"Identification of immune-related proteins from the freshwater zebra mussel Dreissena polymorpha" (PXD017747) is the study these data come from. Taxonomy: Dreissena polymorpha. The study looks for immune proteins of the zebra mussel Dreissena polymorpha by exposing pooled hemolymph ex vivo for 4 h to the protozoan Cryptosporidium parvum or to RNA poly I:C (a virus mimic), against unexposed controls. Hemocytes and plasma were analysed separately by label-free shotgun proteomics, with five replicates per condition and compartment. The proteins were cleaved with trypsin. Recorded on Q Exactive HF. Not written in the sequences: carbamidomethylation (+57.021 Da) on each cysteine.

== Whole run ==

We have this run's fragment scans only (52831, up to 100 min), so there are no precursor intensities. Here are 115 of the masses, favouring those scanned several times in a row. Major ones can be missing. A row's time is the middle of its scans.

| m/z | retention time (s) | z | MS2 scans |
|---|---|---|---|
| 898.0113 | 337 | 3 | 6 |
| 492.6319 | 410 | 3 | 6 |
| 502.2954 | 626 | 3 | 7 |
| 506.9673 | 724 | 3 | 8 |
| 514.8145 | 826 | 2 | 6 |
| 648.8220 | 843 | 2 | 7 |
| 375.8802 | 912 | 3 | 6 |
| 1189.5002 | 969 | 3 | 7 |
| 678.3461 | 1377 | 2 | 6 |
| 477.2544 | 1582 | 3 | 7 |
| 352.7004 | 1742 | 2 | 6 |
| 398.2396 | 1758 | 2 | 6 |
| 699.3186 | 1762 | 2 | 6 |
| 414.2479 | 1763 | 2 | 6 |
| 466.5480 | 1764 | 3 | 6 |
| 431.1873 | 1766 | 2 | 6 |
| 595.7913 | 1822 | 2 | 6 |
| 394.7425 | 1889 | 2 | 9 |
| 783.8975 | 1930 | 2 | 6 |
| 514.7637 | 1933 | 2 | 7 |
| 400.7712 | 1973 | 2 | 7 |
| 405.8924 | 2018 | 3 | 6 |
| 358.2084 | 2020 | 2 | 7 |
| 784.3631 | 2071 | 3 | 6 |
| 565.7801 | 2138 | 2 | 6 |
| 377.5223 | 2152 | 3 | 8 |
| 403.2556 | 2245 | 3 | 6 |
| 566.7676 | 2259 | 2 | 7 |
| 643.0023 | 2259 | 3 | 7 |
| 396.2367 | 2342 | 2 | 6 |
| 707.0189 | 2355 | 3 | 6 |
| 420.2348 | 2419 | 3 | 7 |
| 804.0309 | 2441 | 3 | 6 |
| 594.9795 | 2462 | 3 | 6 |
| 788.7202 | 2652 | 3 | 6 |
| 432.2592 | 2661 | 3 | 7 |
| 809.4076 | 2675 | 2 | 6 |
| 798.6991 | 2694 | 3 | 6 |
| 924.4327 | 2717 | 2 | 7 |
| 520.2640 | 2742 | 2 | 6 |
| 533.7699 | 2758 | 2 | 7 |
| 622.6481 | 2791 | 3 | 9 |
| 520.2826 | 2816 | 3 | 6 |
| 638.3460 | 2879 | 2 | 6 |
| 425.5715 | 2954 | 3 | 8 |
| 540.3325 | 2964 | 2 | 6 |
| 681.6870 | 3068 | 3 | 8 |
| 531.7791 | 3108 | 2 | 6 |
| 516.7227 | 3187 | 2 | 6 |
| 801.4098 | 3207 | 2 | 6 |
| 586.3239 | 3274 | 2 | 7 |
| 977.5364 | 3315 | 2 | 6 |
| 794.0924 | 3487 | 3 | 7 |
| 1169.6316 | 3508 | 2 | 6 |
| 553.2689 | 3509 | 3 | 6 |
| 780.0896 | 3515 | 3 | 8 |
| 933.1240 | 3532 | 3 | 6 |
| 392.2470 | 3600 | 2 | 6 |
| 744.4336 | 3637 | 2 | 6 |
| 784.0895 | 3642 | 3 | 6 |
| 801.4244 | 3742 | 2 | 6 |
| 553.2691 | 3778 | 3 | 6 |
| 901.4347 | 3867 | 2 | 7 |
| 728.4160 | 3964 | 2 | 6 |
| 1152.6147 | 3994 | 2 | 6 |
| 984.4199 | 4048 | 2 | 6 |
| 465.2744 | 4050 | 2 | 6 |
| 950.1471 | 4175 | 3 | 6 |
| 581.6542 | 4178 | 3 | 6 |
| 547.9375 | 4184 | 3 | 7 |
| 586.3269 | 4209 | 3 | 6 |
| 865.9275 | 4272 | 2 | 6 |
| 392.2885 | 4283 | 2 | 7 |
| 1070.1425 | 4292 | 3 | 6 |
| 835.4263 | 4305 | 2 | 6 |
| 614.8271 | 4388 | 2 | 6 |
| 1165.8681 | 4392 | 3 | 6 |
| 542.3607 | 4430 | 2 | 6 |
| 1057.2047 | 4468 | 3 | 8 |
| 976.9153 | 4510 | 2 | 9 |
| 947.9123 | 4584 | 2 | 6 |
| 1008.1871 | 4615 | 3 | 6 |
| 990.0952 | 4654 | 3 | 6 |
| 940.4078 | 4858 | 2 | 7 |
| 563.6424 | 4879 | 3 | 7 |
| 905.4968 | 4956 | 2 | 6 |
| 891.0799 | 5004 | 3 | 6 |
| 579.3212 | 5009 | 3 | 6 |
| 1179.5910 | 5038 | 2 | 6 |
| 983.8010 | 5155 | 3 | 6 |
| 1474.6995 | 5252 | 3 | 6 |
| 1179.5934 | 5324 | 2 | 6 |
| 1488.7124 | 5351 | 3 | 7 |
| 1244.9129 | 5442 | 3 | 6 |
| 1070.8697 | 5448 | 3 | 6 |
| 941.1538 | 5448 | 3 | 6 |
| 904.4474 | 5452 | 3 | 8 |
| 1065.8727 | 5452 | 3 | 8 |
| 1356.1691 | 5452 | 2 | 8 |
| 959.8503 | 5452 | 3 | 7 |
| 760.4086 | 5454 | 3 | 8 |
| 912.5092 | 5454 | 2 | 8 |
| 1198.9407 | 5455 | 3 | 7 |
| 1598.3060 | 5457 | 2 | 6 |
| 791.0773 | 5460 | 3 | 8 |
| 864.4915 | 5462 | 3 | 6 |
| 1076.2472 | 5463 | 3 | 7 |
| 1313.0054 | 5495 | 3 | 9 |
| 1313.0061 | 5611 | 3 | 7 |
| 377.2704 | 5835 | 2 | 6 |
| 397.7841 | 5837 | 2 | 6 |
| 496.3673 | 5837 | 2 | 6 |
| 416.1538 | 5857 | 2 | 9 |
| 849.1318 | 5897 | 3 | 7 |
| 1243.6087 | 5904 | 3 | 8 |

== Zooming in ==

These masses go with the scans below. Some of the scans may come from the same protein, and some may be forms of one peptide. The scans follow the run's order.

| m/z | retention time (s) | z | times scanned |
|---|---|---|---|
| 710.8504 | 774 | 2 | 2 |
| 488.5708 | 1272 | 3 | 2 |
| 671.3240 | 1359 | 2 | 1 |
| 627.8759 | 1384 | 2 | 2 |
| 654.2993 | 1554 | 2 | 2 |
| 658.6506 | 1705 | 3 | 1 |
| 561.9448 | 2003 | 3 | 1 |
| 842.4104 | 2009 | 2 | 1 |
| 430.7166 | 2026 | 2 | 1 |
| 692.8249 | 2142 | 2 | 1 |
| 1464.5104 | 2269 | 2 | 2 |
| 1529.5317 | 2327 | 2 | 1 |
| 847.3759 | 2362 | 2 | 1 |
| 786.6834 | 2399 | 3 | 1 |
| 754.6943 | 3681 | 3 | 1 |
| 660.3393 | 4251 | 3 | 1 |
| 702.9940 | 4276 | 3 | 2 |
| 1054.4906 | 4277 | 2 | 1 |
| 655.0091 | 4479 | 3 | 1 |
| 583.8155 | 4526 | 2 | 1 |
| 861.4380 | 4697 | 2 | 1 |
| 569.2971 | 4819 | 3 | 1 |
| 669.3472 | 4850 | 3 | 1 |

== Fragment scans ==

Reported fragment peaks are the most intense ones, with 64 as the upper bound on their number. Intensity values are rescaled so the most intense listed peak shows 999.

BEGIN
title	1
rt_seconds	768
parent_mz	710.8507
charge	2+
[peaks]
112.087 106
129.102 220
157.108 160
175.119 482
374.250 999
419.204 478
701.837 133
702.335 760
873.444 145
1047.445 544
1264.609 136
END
Fragment ions:
mz,ion
374.250,y3
702.335,p-NH3(2+)
1047.445,b9
175.119,y1
419.204,b3
157.108,y1-H2O
873.444,y8
701.837,p-H2O(2+)
112.087,imm. R-NH3
Peptide call: RFDEQAANDKAR (strong)
Protein: HMG box domain-containing protein (DPMN_122294, A0A9D4JQ96)

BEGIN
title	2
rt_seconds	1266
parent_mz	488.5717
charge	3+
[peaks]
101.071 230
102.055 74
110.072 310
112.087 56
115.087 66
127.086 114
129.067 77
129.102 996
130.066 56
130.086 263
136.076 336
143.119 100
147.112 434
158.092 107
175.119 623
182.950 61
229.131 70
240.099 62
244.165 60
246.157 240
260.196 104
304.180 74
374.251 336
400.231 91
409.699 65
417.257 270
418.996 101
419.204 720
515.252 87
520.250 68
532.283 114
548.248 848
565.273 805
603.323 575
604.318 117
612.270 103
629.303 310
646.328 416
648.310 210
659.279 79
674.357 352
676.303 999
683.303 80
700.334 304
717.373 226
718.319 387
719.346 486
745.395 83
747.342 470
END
Against scan 1, this peptide measures about 43.01 Da heavier. Recurring here: that scan's b3 and y1. Shifted by that mass: scan 1's y3 to 417.257.
Fragment ions:
mz,ion
676.303,b5
548.248,b4
419.204,b3
175.119,y1
719.346,a6
747.342,b6
646.328,y5
629.303,y5-NH3
700.334,y6-NH3
417.257,y3
246.157,y2
101.071,imm. Q
717.373,y6
648.310,a5
532.283,y4
158.092,y1-NH3
400.231,y3-NH3
515.252,y4-NH3
659.279,b5-NH3
102.055,imm. E
304.180,b2
229.131,y2-NH3
520.250,a4
409.699,b7(2+)
112.087,imm. R-NH3
Peptide call: RFDEQAANDK(+43.01)AR (strong)
Protein: HMG box domain-containing protein (DPMN_122294, A0A9D4JQ96)

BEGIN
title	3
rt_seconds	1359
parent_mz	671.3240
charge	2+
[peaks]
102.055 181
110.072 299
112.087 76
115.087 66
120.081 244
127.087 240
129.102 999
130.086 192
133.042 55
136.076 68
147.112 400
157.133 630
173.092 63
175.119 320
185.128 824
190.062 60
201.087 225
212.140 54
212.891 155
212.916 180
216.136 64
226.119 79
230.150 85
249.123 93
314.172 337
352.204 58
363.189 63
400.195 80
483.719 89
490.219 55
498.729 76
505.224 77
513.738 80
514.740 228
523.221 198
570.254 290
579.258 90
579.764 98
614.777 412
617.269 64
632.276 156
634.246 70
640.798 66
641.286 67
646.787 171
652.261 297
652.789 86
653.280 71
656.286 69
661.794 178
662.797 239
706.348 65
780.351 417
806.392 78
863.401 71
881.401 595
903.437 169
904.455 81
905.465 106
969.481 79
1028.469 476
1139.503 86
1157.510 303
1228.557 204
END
Fragment ions:
mz,ion
129.102,y1-H2O
185.128,b2
157.133,a2
881.401,y7
1028.469,y8
780.351,y6
614.777,y10(2+)
147.112,y1
314.172,b3
1157.510,y9
652.261,y5
570.254,y9-H2O(2+)
120.081,imm. F
662.797,p-NH3(2+)
514.740,y8(2+)
201.087,int AE
1228.557,y10
523.221,y4
130.086,y1-NH3
102.055,imm. E
579.764,y9(2+) iso1
249.123,int FT
579.258,y9(2+)
1139.503,y9-H2O
230.150,int TK
863.401,y7-H2O
634.246,y5-H2O
363.189,y3
173.092,int AE-CO
133.042,imm. C(cam)
212.140,int TK-H2O
Peptide call: IAEFTKECSEK (very strong)
Protein: HMG box domain-containing protein (DPMN_122294, A0A9D4JQ96)

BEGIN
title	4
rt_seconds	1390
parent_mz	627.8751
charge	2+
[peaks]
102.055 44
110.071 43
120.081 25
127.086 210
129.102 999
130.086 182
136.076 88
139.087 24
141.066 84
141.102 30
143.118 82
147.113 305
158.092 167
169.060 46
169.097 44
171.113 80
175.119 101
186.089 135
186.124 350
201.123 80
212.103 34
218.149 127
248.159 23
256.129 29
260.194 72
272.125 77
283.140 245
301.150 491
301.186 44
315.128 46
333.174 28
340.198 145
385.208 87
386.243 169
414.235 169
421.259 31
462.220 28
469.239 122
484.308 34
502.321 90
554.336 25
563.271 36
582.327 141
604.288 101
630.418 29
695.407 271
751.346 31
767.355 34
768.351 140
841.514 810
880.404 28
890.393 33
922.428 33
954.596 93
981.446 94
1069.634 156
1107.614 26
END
Fragment ions:
mz,ion
129.102,y1-H2O
841.514,y7
301.150,b3
186.124,b2
147.113,y1
695.407,int PNKELL
283.140,b3-H2O
130.086,y1-NH3
414.235,b4
1069.634,y9
340.198,int PNK
582.327,int PNKEL
469.239,int PNKE
954.596,y8
502.321,y4
260.194,y2
102.055,imm. E
169.097,b2-NH3
484.308,y4-H2O
212.103,int PN
421.259,y7(2+)
630.418,y5
Peptide call: GKDIPNKELLK (very strong)
Protein: HMG box domain-containing protein (DPMN_122294, A0A9D4JQ96)

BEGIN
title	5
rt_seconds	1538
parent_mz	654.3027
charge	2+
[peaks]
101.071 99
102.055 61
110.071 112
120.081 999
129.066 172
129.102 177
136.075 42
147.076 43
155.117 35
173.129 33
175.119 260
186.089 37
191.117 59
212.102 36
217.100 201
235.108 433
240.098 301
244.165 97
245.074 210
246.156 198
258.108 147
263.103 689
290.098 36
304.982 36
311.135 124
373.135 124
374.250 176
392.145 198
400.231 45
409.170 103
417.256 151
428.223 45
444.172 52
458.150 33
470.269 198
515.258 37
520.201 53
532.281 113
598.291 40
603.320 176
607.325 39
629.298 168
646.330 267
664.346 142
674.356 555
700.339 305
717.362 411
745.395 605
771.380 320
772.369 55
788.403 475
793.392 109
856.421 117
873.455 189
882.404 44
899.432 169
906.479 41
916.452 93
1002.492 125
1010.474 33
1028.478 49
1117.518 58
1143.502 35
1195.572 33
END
Relative to scan 2, this peptide measures about 156.10 Da lighter. Shared peaks include scan 2's y1, y2, y3, y4, y5 and y6. Moved by the same mass: that scan's b3 to 263.103 (b2 here), b4 to 392.145 (b3 here), b5 to 520.201 (b4 here).
Fragment ions:
mz,ion
120.081,imm. F
263.103,b2
788.403,y7
235.108,a2
717.362,y6
771.380,y7-NH3
700.339,y6-NH3
240.098,int EQ-H2O
646.330,y5
175.119,y1
392.145,b3
246.156,y2
899.432,y8-NH3
629.298,y5-NH3
417.256,y3
258.108,int EQ
373.135,int DEQ
532.281,y4
101.071,imm. Q
916.452,y8
102.055,imm. E
520.201,b4
444.172,int DEQA
1028.478,y9-NH3
400.231,y3-NH3
515.258,y4-NH3
186.089,int AN
1143.502,y10-NH3
Peptide call: FDEQAANDK(+43.01)AR (strong)
Protein: HMG box domain-containing protein (DPMN_122294, A0A9D4JQ96)

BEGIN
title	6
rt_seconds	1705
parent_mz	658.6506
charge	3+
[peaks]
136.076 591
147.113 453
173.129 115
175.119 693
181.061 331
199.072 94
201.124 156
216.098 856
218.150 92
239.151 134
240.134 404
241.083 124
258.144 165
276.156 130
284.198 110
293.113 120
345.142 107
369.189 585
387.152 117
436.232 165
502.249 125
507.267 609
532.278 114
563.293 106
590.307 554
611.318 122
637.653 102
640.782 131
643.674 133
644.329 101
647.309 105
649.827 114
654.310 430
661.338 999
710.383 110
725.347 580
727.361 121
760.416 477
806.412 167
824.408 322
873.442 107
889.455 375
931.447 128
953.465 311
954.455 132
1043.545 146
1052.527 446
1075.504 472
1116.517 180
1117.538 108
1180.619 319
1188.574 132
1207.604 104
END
Fragment ions:
mz,ion
216.098,b2
175.119,y1
507.267,y4
136.076,imm. Y
725.347,y6
590.307,y5-CH4SO
760.416,y7-CH4SO
654.310,y5
889.455,y8-CH4SO
824.408,y7
1180.619,y10-CH4SO
953.465,y8
1116.517,y9
806.412,y13-H2O(2+)
436.232,y3
502.249,b8-H2O(2+)
387.152,int QEE
345.142,b3
199.072,b2-NH3
Peptide call: SQEEQKKYEVAM(+15.99)ANFR (very strong)
Protein: HMG box domain-containing protein (DPMN_122294, A0A9D4JQ96)

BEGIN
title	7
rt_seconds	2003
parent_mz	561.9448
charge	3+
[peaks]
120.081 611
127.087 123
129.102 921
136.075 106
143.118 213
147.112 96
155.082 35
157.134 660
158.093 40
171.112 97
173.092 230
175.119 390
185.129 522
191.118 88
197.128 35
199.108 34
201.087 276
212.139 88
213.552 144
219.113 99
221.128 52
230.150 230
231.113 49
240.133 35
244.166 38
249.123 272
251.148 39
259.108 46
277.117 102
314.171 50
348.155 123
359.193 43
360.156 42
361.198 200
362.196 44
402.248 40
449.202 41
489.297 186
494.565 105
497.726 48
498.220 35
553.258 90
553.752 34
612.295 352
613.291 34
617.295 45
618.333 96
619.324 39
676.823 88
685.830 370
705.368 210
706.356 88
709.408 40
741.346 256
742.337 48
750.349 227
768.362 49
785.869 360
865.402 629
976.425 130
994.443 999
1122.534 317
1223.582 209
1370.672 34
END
Compared with scan 3, this peptide measures about 342.18 Da heavier. Recurring here: scan 3's b2 and b3. Shifted by that mass: scan 3's y1 to 489.297 (y3 here), y3 to 705.368 (y5 here), y4 to 865.402 (y6 here), y5 to 994.443 (y7 here), y6 to 1122.534 (y8 here).
Fragment ions:
mz,ion
994.443,y7
157.134,a2
865.402,y6
120.081,imm. F
185.129,b2
175.119,y1
685.830,y10(2+)
785.869,y12(2+)
612.295,y9(2+)
1122.534,y8
201.087,int AE
249.123,int FT
741.346,y11-H2O(2+)
230.150,int TK
173.092,int AE-CO
750.349,y11(2+)
705.368,y5
1223.582,y9
361.198,y2
489.297,y3
976.425,y7-H2O
348.155,int AEF
277.117,int EF
618.333,y4
553.258,y8-NH3(2+)
212.139,int TK-H2O
676.823,y10-H2O(2+)
221.128,int FT-CO
314.171,b3
231.113,int FT-H2O
497.726,y7(2+)
259.108,int EF-H2O
359.193,int TKE
449.202,int AEFT
158.093,y1-NH3
Peptide call: IAEFTKECSEKWR (very strong)
Protein: HMG box domain-containing protein (DPMN_122294, A0A9D4JQ96)

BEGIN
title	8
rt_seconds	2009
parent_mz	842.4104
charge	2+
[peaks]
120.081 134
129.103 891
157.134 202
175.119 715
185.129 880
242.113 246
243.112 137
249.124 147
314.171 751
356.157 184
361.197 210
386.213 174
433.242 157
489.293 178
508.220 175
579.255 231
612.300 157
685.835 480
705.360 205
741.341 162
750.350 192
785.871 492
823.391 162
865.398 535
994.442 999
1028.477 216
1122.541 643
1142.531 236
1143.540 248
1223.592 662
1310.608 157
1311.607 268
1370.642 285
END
Same neutral mass as scan 7, in a different charge state and at about the same time. Shared peaks include scan 7's y6, y7, y8, y9, y9(2+), y10(2+), y11(2+) and y12(2+).
Fragment ions:
mz,ion
994.442,y7
185.129,b2
314.171,b3
175.119,y1
1223.592,y9
1122.541,y8
865.398,y6
785.871,y12(2+)
685.835,y10(2+)
1370.642,y10
361.197,y2
705.360,y5
157.134,a2
750.350,y11(2+)
489.293,y3
741.341,y11-H2O(2+)
612.300,y9(2+)
249.124,int FT
120.081,imm. F
Peptide call: IAEFTKECSEKWR (very strong)
Protein: HMG box domain-containing protein (DPMN_122294, A0A9D4JQ96)

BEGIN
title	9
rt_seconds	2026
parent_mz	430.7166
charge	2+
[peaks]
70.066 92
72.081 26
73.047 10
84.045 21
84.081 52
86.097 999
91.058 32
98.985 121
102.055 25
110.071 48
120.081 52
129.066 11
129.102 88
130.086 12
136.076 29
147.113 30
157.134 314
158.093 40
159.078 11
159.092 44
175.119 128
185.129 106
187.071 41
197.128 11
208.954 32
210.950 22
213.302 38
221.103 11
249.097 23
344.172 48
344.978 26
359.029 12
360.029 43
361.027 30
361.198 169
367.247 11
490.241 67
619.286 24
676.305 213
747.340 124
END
Fragment ions:
mz,ion
86.097,imm. L/I
157.134,a2
676.305,y5
361.198,y2
175.119,y1
747.340,y6
185.129,b2
490.241,y3
344.172,y2-NH3
159.092,imm. W
187.071,int GE
158.093,y1-NH3
102.055,imm. E
619.286,y4
84.045,imm. E-H2O
129.066,int AG
159.078,int GE-CO
Peptide call: LAGEEWR (very strong)
Protein: HMG box domain-containing protein (DPMN_122294, A0A9D4JQ96)

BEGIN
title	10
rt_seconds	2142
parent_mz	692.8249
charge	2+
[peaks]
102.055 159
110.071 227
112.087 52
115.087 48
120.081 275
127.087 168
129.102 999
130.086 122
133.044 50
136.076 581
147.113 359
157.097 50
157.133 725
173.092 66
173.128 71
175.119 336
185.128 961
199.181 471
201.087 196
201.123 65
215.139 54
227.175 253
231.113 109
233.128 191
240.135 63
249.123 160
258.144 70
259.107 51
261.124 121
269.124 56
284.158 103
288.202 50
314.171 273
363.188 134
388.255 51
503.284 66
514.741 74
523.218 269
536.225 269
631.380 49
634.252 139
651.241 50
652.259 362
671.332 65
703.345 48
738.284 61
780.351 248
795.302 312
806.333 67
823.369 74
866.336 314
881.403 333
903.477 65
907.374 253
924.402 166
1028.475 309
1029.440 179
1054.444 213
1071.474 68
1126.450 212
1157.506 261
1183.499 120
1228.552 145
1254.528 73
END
Against scan 3, this peptide measures about 43.00 Da heavier. The peaks in common include scan 3's b2, b3, y1, y3, y4 and y5. Moved by the same mass: scan 3's y6 to 823.369, y7 to 924.402, y8 to 1071.474.
Fragment ions:
mz,ion
129.102,y1-H2O
185.128,b2
157.133,a2
652.259,y5
147.113,y1
120.081,imm. F
314.171,b3
523.218,y4
907.374,y7-NH3
1054.444,y8-NH3
924.402,y7
102.055,imm. E
634.252,y5-H2O
363.188,y3
130.086,y1-NH3
1183.499,y9-NH3
823.369,y6
1254.528,y10-NH3
258.144,y2-H2O
1071.474,y8
806.333,y6-NH3
133.044,imm. C(cam)
Peptide call: IAEFTK(+43.01)ECSEK (moderate); else (+43.01)-IAEFTKECSEK (very weak)
Protein: HMG box domain-containing protein (DPMN_122294, A0A9D4JQ96)

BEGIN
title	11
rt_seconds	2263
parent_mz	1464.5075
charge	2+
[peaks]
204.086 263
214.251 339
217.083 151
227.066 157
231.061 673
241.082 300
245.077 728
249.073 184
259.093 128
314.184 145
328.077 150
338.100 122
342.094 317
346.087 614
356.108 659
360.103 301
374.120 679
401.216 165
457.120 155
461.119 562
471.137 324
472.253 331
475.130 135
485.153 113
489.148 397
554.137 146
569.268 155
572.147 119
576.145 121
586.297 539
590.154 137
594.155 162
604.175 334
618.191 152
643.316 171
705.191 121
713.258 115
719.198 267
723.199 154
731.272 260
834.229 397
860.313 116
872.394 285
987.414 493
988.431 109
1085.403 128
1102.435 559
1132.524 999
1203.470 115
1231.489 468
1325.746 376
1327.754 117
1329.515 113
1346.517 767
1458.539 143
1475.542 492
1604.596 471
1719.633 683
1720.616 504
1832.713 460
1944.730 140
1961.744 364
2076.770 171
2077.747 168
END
Fragment ions:
mz,ion
1346.517,b15
245.077,int DE
1719.633,b18
374.120,int EDE
231.061,y2-H2O
356.108,int EDE-H2O
346.087,y3-H2O
461.119,y4-H2O
1102.435,b13
586.297,b7
987.414,b12
1475.542,b16
1604.596,b17
1231.489,b14
1832.713,b19
834.229,y7-H2O
489.148,int DEDE
1961.744,b20
472.253,b6
342.094,int DDE-H2O
360.103,int DDE
241.082,int EE-H2O
872.394,b11
249.073,y2
643.316,b8
2076.770,b21
401.216,b5
594.155,y5
227.066,int DE-H2O
569.268,b7-NH3
723.199,y6
217.083,int DE-CO
314.184,b4
1458.539,b16-NH3
1944.730,b20-NH3
475.130,int DDDE
1085.403,b13-NH3
259.093,int EE
576.145,y5-H2O
705.191,y6-H2O
860.313,b18(2+)
Peptide call: KGGASANGGGDDDEDEEDLEDEEDDDDD (very strong)
Protein: HMG box domain-containing protein (DPMN_122294, A0A9D4JQ96)

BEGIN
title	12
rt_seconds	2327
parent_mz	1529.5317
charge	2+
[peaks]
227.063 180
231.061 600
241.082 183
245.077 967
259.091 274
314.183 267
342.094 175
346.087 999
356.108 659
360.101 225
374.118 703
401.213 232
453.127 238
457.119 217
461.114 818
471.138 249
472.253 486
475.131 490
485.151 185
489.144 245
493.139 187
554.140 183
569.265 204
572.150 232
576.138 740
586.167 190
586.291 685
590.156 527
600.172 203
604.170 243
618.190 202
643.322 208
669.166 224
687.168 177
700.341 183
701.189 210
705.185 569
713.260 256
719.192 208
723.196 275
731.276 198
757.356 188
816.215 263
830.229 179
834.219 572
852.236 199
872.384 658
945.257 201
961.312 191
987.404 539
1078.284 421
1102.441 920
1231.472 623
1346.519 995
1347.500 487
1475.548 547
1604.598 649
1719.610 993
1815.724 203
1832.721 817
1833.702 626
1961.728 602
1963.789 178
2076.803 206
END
Fragment ions:
mz,ion
346.087,int DDD
1346.519,b15
1719.610,b18
245.077,y2-H2O
1102.441,b13
461.114,int DDDD
1832.721,b19
374.118,int EDE
586.291,b7
356.108,int EDE-H2O
872.384,b11
1604.598,b17
1231.472,b14
1961.728,b20
231.061,int DD
834.219,y7-H2O
705.185,y6-H2O
1475.548,b16
987.404,b12
590.156,y5-H2O
475.131,y4-H2O
472.253,b6
1078.284,y9-H2O
723.196,y6
259.091,int EE
314.183,b4
489.144,int DEDE
401.213,b5
360.101,y3-H2O
643.322,b8
2076.803,b21
569.265,b7-NH3
852.236,y7
757.356,b10
493.139,y4
700.341,b9
241.082,int EE-H2O
Peptide call: KGGASANGGGDDDEDEEDLEDEEDDDDDE picked at isotope +1 (strong)
Protein: HMG box domain-containing protein (DPMN_122294, A0A9D4JQ96)

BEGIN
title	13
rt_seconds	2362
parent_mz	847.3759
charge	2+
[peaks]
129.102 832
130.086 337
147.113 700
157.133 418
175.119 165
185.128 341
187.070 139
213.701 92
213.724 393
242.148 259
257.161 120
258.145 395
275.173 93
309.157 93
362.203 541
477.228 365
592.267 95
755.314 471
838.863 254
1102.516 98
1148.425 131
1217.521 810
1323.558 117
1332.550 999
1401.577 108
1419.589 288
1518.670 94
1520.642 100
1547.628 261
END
Fragment ions:
mz,ion
1332.550,b11
129.102,y1-H2O
1217.521,b10
147.113,y1
362.203,y3
755.314,y12(2+)
157.133,a2
258.145,y2-NH3
477.228,y4
185.128,b2
130.086,y1-NH3
1419.589,b12
1547.628,b13
242.148,b3
838.863,p-NH3(2+)
187.070,int GE
257.161,y2-H2O
1323.558,y10
1401.577,b12-H2O
1102.516,b9
592.267,y5
275.173,y2
Peptide call: LAGEEWREMDDSQK (very strong)
Protein: HMG box domain-containing protein (DPMN_122294, A0A9D4JQ96)

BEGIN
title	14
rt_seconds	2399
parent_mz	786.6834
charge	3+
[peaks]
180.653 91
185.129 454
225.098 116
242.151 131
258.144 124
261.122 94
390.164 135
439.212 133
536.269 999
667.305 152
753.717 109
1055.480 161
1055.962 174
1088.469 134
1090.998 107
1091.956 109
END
Fragment ions:
mz,ion
536.269,y4
185.129,b2
667.305,y5
390.164,int PYE
439.212,y3
242.151,b3
258.144,y2-H2O
261.122,int PY
Peptide call: LAGEEWREM(+15.99)DDSQKMPYEK (strong)
Protein: HMG box domain-containing protein (DPMN_122294, A0A9D4JQ96)

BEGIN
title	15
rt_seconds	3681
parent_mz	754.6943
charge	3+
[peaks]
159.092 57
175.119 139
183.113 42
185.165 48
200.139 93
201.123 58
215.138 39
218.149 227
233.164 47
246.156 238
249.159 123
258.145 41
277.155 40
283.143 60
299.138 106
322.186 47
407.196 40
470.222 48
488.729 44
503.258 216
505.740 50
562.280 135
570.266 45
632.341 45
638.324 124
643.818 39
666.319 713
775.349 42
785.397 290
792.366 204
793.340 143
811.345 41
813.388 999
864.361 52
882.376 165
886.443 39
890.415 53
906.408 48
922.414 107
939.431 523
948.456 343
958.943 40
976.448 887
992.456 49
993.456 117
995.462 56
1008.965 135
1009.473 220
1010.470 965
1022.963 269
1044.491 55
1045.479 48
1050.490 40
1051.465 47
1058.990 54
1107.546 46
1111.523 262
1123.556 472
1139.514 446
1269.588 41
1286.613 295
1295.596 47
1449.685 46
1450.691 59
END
Fragment ions:
mz,ion
813.388,b7
1010.470,y8
976.448,b8
666.319,b6
939.431,y7
1123.556,y9
1139.514,b9
948.456,a8
1286.613,y10
785.397,a7
1022.963,b16(2+)
1111.523,a9
218.149,y2
503.258,b5
792.366,y6
562.280,y9(2+)
638.324,a6
249.159,int YL-CO
993.456,y8-NH3
922.414,y7-NH3
200.139,y2-H2O
1450.691,y11 iso1
201.123,y2-NH3
1044.491,y17-H2O(2+)
505.740,y8(2+)
992.456,y8-H2O
470.222,y7(2+)
1449.685,y11
570.266,b9(2+)
632.341,y5
488.729,b8(2+)
775.349,y6-NH3
1269.588,y10-NH3
277.155,int YL
407.196,b7(2+)
643.818,y10(2+)
Peptide call: RSTSAYFYYLAFCREEAK (very strong)
Protein: HMG box domain-containing protein (DPMN_122294, A0A9D4JQ96)

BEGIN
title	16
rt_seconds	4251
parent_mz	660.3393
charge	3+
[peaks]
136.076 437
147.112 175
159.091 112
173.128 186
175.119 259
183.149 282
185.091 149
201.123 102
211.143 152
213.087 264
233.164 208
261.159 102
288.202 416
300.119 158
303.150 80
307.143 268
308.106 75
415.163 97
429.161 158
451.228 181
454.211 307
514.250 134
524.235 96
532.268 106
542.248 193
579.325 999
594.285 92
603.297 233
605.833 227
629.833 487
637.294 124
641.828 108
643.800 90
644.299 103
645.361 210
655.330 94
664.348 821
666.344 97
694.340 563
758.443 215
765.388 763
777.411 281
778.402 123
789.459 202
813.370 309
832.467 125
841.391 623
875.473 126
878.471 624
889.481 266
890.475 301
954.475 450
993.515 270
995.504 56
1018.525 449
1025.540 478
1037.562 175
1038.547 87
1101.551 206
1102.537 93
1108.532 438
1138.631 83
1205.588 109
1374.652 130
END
Fragment ions:
mz,ion
579.325,y4
765.388,y6
878.471,y7
841.391,b7
1025.540,y8
954.475,b8
136.076,imm. Y
890.475,b8-CH4SO
1101.551,b9
147.112,y1
1138.631,y9
Peptide call: KPM(+15.99)TGYFLFLADFREK (strong)
Protein: HMG box domain-containing protein (DPMN_122294, A0A9D4JQ96)

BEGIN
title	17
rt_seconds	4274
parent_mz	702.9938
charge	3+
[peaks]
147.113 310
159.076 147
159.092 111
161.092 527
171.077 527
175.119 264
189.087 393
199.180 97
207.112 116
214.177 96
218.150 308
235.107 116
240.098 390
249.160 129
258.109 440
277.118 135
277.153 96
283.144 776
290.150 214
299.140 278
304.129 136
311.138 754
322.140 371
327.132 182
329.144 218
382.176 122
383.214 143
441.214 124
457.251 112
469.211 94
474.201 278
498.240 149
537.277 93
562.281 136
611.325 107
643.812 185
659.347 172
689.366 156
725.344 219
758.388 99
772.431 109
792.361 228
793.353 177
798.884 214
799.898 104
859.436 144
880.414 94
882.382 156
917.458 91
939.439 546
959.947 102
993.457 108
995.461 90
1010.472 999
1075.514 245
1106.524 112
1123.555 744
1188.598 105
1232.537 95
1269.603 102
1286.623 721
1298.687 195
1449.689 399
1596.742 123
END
Fragment ions:
mz,ion
1010.472,y8
283.144,int YF-CO
311.138,int YF
1123.555,y9
1286.623,y10
939.439,y7
161.092,a2
171.077,b2-H2O
258.109,b3-H2O
1449.689,y11
189.087,b2
322.140,int SAY
147.113,y1
218.150,y2
299.140,int YY-CO
474.201,int YFY
792.361,y6
725.344,y11(2+)
329.144,b4-H2O
798.884,y12(2+)
643.812,y10(2+)
327.132,int YY
159.076,int SA
304.129,int SAY-H2O
562.281,y9(2+)
249.160,int YL-CO
1596.742,y12
382.176,int AYF
235.107,int AY
207.112,int AY-CO
1106.524,y9-NH3
993.457,y8-NH3
1269.603,y10-NH3
277.153,int YL
469.211,int SAYF
880.414,y13(2+)
Peptide call: STSAYFYYLAFCREEAK picked at isotope +1 (very strong)
Protein: HMG box domain-containing protein (DPMN_122294, A0A9D4JQ96)

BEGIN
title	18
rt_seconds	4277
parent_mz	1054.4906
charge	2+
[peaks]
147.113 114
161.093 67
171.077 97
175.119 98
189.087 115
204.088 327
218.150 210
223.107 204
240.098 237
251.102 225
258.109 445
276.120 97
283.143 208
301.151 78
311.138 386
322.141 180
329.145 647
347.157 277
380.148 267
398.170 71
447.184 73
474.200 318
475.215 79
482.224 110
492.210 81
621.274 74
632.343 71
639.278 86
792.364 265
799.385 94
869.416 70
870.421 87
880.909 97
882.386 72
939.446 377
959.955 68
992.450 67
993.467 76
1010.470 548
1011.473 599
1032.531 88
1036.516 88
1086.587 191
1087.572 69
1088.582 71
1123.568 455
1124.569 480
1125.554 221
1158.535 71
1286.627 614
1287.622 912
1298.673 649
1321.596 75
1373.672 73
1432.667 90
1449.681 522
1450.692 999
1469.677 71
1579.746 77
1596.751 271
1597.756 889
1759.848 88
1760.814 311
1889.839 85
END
Fragment ions:
mz,ion
1450.692,y11 iso1
1287.622,y10 iso1
1597.756,y12 iso1
329.145,b4-H2O
1286.627,y10
1011.473,y8 iso1
1010.470,y8
1449.681,y11
1124.569,y9 iso1
1123.568,y9
258.109,b3-H2O
939.446,y7
474.200,int YFY
347.157,b4
1596.751,y12
792.364,y6
218.150,y2
322.141,int SAY
189.087,b2
147.113,y1
171.077,b2-H2O
276.120,b3
1432.667,y11-NH3
1759.848,y13
639.278,b6-H2O
492.210,b5-H2O
1579.746,y12-NH3
632.343,y5
161.093,a2
992.450,y8-H2O
Peptide call: STSAYFYYLAFCREEAK picked at isotope +2 (very strong)
Protein: HMG box domain-containing protein (DPMN_122294, A0A9D4JQ96)

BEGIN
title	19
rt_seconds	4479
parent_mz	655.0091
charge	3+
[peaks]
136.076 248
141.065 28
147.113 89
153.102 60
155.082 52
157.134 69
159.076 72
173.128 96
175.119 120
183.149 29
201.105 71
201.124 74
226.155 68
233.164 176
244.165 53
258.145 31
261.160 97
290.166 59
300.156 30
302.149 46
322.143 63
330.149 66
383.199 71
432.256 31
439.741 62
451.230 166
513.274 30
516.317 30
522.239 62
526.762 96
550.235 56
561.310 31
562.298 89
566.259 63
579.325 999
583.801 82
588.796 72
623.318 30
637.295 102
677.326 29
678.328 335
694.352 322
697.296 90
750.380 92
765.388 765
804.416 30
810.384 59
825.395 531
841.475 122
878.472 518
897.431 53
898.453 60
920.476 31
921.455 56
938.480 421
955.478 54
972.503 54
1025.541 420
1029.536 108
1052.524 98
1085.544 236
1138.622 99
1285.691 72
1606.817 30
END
Against scan 16, this peptide measures about 15.99 Da lighter. Recurring here: that scan's y1, y4, y6, y7, y8 and y9. Moved by the same mass: that scan's b7 to 825.395, b8 to 938.480, b9 to 1085.544.
Fragment ions:
mz,ion
579.325,y4
765.388,y6
825.395,b7
878.472,y7
938.480,b8
1025.541,y8
678.328,b6
694.352,y5
136.076,imm. Y
1085.544,b9
233.164,int FL-CO
1138.622,y9
261.160,int FL
562.298,y4-NH3
147.113,y1
1285.691,y10
159.076,int TG
383.199,y6(2+)
226.155,b2
330.149,int PMT
439.741,y7(2+)
290.166,y4(2+)
550.235,int PMTGY
921.455,b8-NH3
432.256,y3
258.145,y2-H2O
920.476,b8-H2O
561.310,y4-H2O
513.274,y8(2+)
300.156,int LAD
1606.817,y13
677.326,y5-NH3
141.065,int TG-H2O
Peptide call: KPMTGYFLFLADFREK (very strong)
Protein: HMG box domain-containing protein (DPMN_122294, A0A9D4JQ96)

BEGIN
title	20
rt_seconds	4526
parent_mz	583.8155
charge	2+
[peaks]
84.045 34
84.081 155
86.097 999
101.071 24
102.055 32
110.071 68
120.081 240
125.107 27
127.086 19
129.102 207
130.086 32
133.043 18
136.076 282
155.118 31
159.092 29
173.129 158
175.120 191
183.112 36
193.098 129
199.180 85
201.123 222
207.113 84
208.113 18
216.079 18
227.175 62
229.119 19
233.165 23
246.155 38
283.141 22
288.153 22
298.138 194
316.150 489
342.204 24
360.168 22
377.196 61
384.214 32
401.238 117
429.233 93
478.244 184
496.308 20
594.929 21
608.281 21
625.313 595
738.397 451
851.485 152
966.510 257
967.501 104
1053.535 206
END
Fragment ions:
mz,ion
86.097,imm. L/I
625.313,y5
316.150,b3
738.397,y6
966.510,y8
120.081,imm. F
201.123,b2
1053.535,y9
298.138,b3-H2O
175.120,y1
478.244,y4
173.129,a2
851.485,y7
401.238,a4
429.233,b4
199.180,int LL-CO
227.175,int LL
377.196,y3
246.155,y2
183.112,b2-H2O
342.204,int DLL
288.153,a3
360.168,y3-NH3
608.281,y5-NH3
229.119,int DL
Peptide call: LSDLLFTMAR (very strong)
Protein: Corrinoid adenosyltransferase MMAB (DPMN_011503, A0A9D4N451)

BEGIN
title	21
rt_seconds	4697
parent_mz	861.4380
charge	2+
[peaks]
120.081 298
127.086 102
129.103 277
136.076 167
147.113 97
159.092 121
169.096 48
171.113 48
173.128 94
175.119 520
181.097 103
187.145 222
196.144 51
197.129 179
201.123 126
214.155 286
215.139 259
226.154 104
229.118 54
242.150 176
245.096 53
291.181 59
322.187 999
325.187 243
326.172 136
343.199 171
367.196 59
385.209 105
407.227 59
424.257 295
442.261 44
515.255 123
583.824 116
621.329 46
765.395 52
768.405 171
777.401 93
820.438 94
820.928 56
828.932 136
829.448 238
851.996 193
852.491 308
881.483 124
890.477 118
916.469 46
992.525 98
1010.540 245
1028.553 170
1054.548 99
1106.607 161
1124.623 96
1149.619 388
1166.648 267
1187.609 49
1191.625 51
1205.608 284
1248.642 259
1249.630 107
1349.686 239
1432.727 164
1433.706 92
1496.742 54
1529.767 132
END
Against scan 16, the neutral mass is about 257.13 Da lighter. Moved by the same mass: scan 16's y4 to 322.187 (y2 here), y7 to 621.329 (y5 here), y8 to 768.405 (y6 here), y9 to 881.483 (y7 here).
Fragment ions:
mz,ion
322.187,y2
175.119,y1
120.081,imm. F
1248.642,y10
1010.540,y8-H2O
1349.686,y11
768.405,y6
1028.553,y8
136.076,imm. Y
1432.727,y12-CH4SO
1529.767,b13-H2O
881.483,y7
890.477,b8-CH4SO
226.154,b2
1496.742,y12
1191.625,y9
621.329,y5
Peptide call: KPM(+15.99)TGYFLFLADFR (very strong)
Protein: HMG box domain-containing protein (DPMN_122294, A0A9D4JQ96)

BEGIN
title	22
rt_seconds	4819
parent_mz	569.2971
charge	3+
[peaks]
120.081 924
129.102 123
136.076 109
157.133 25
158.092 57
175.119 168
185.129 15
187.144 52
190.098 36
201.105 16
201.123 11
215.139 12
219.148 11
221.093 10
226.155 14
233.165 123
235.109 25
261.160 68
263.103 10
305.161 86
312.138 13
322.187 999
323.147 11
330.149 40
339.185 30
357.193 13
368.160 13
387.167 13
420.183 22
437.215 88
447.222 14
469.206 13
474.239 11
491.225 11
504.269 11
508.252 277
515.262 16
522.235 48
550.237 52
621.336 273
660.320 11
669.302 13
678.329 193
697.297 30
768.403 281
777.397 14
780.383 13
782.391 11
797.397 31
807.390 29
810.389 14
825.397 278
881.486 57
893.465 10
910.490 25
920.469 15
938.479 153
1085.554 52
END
Against scan 21, the neutral mass is about 15.99 Da lighter. Shared peaks include that scan's b2, y1, y2, y5, y6 and y7.
Fragment ions:
mz,ion
322.187,y2
120.081,imm. F
768.403,y6
825.397,b7
508.252,y4
621.336,y5
678.329,b6
175.119,y1
938.479,b8
233.165,int FL-CO
136.076,imm. Y
437.215,y3
305.161,y2-NH3
261.160,int FL
158.092,y1-NH3
881.486,y7
1085.554,b9
330.149,int PMT
797.397,a7
697.297,int PMTGYF
339.185,b3-H2O
807.390,b7-H2O
910.490,a8
235.109,int DF-CO
157.133,int LA-CO
515.262,b5
185.129,int LA
920.469,b8-H2O
447.222,int FLAD
226.155,b2
357.193,b3
312.138,int PMT-H2O
368.160,int GYF
780.383,y13-H2O(2+)
387.167,int PMTG
469.206,int TGYF
491.225,y4-NH3
660.320,b6-H2O
263.103,int DF
221.093,int GY
Peptide call: KPMTGYFLFLADFR (very strong)
Protein: HMG box domain-containing protein (DPMN_122294, A0A9D4JQ96)

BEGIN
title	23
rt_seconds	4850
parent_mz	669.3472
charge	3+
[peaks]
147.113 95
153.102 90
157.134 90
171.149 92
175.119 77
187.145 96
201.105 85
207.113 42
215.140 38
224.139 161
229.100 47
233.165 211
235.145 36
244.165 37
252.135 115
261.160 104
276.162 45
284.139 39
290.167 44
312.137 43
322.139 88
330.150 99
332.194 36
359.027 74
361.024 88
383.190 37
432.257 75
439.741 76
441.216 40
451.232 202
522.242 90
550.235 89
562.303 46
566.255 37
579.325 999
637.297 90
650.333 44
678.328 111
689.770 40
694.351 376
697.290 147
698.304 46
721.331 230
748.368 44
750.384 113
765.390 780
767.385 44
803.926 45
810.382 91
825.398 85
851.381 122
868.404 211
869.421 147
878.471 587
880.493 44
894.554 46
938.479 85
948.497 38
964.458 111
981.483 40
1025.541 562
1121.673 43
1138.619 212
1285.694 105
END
Against scan 19, this peptide measures about 43.01 Da heavier. Shared peaks include that scan's y4(2+), y5, y6, y7, y7(2+), y8, y9 and y10. Shifted by that mass: scan 19's b6 to 721.331, b7 to 868.404, b8 to 981.483.
Fragment ions:
mz,ion
579.325,y4
765.390,y6
878.471,y7
1025.541,y8
694.351,y5
721.331,b6
1138.619,y9
233.165,int FL-CO
868.404,b7
851.381,b7-NH3
252.135,b2-NH3
964.458,b8-NH3
1285.694,y10
261.160,int FL
330.150,int PMT
147.113,y1
550.235,int PMTGY
322.139,int TGY
201.105,int PM-CO
439.741,y7(2+)
432.257,y3
229.100,int PM
562.303,y4-NH3
803.926,y13(2+)
748.368,y6-NH3
290.167,y4(2+)
312.137,int PMT-H2O
981.483,b8
Peptide call: (+43.01)-KPMTGYFLFLADFREK (strong)
Protein: HMG box domain-containing protein (DPMN_122294, A0A9D4JQ96)

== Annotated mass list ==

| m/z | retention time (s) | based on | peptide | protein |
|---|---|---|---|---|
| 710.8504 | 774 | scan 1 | RFDEQAANDKAR | HMG box domain-containing protein (A0A9D4JQ96) |
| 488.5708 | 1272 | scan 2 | RFDEQAANDK(+43.01)AR | HMG box domain-containing protein (A0A9D4JQ96) |
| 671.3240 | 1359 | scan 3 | IAEFTKECSEK | HMG box domain-containing protein (A0A9D4JQ96) |
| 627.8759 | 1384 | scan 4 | GKDIPNKELLK | HMG box domain-containing protein (A0A9D4JQ96) |
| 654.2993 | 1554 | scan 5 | FDEQAANDK(+43.01)AR | HMG box domain-containing protein (A0A9D4JQ96) |
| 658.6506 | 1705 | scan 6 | SQEEQKKYEVAM(+15.99)ANFR | HMG box domain-containing protein (A0A9D4JQ96) |
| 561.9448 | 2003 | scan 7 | IAEFTKECSEKWR | HMG box domain-containing protein (A0A9D4JQ96) |
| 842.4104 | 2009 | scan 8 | IAEFTKECSEKWR | HMG box domain-containing protein (A0A9D4JQ96) |
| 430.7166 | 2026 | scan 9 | LAGEEWR | HMG box domain-containing protein (A0A9D4JQ96) |
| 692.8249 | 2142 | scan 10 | IAEFTK(+43.01)ECSEK (site uncertain) | HMG box domain-containing protein (A0A9D4JQ96) |
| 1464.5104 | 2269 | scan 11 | KGGASANGGGDDDEDEEDLEDEEDDDDD | HMG box domain-containing protein (A0A9D4JQ96) |
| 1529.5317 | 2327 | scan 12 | KGGASANGGGDDDEDEEDLEDEEDDDDDE picked at isotope +1 | HMG box domain-containing protein (A0A9D4JQ96) |
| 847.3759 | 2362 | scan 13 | LAGEEWREMDDSQK | HMG box domain-containing protein (A0A9D4JQ96) |
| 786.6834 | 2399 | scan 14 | LAGEEWREM(+15.99)DDSQKMPYEK | HMG box domain-containing protein (A0A9D4JQ96) |
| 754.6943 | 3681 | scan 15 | RSTSAYFYYLAFCREEAK | HMG box domain-containing protein (A0A9D4JQ96) |
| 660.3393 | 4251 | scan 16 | KPM(+15.99)TGYFLFLADFREK | HMG box domain-containing protein (A0A9D4JQ96) |
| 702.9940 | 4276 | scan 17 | STSAYFYYLAFCREEAK picked at isotope +1 | HMG box domain-containing protein (A0A9D4JQ96) |
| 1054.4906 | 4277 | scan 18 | STSAYFYYLAFCREEAK picked at isotope +2 | HMG box domain-containing protein (A0A9D4JQ96) |
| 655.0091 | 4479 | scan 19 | KPMTGYFLFLADFREK | HMG box domain-containing protein (A0A9D4JQ96) |
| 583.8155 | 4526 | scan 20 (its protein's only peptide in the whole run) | LSDLLFTMAR | Corrinoid adenosyltransferase MMAB (A0A9D4N451) (rests on one peptide) |
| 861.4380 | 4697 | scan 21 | KPM(+15.99)TGYFLFLADFR | HMG box domain-containing protein (A0A9D4JQ96) |
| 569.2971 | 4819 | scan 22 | KPMTGYFLFLADFR | HMG box domain-containing protein (A0A9D4JQ96) |
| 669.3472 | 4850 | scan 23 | (+43.01)-KPMTGYFLFLADFREK | HMG box domain-containing protein (A0A9D4JQ96) |

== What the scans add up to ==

- Scans 1, 2, 3, 4, 5, 6, 7, 8, 9, 10, 11, 12, 13, 14, 15, 16, 17, 18, 19, 21, 22 and 23: 15 peptides of HMG box domain-containing protein (DPMN_122294, A0A9D4JQ96). These scans cover residues 23-40, 49-61, 70-81, 105-120, 123-152 and 154-198 of its 198 residues.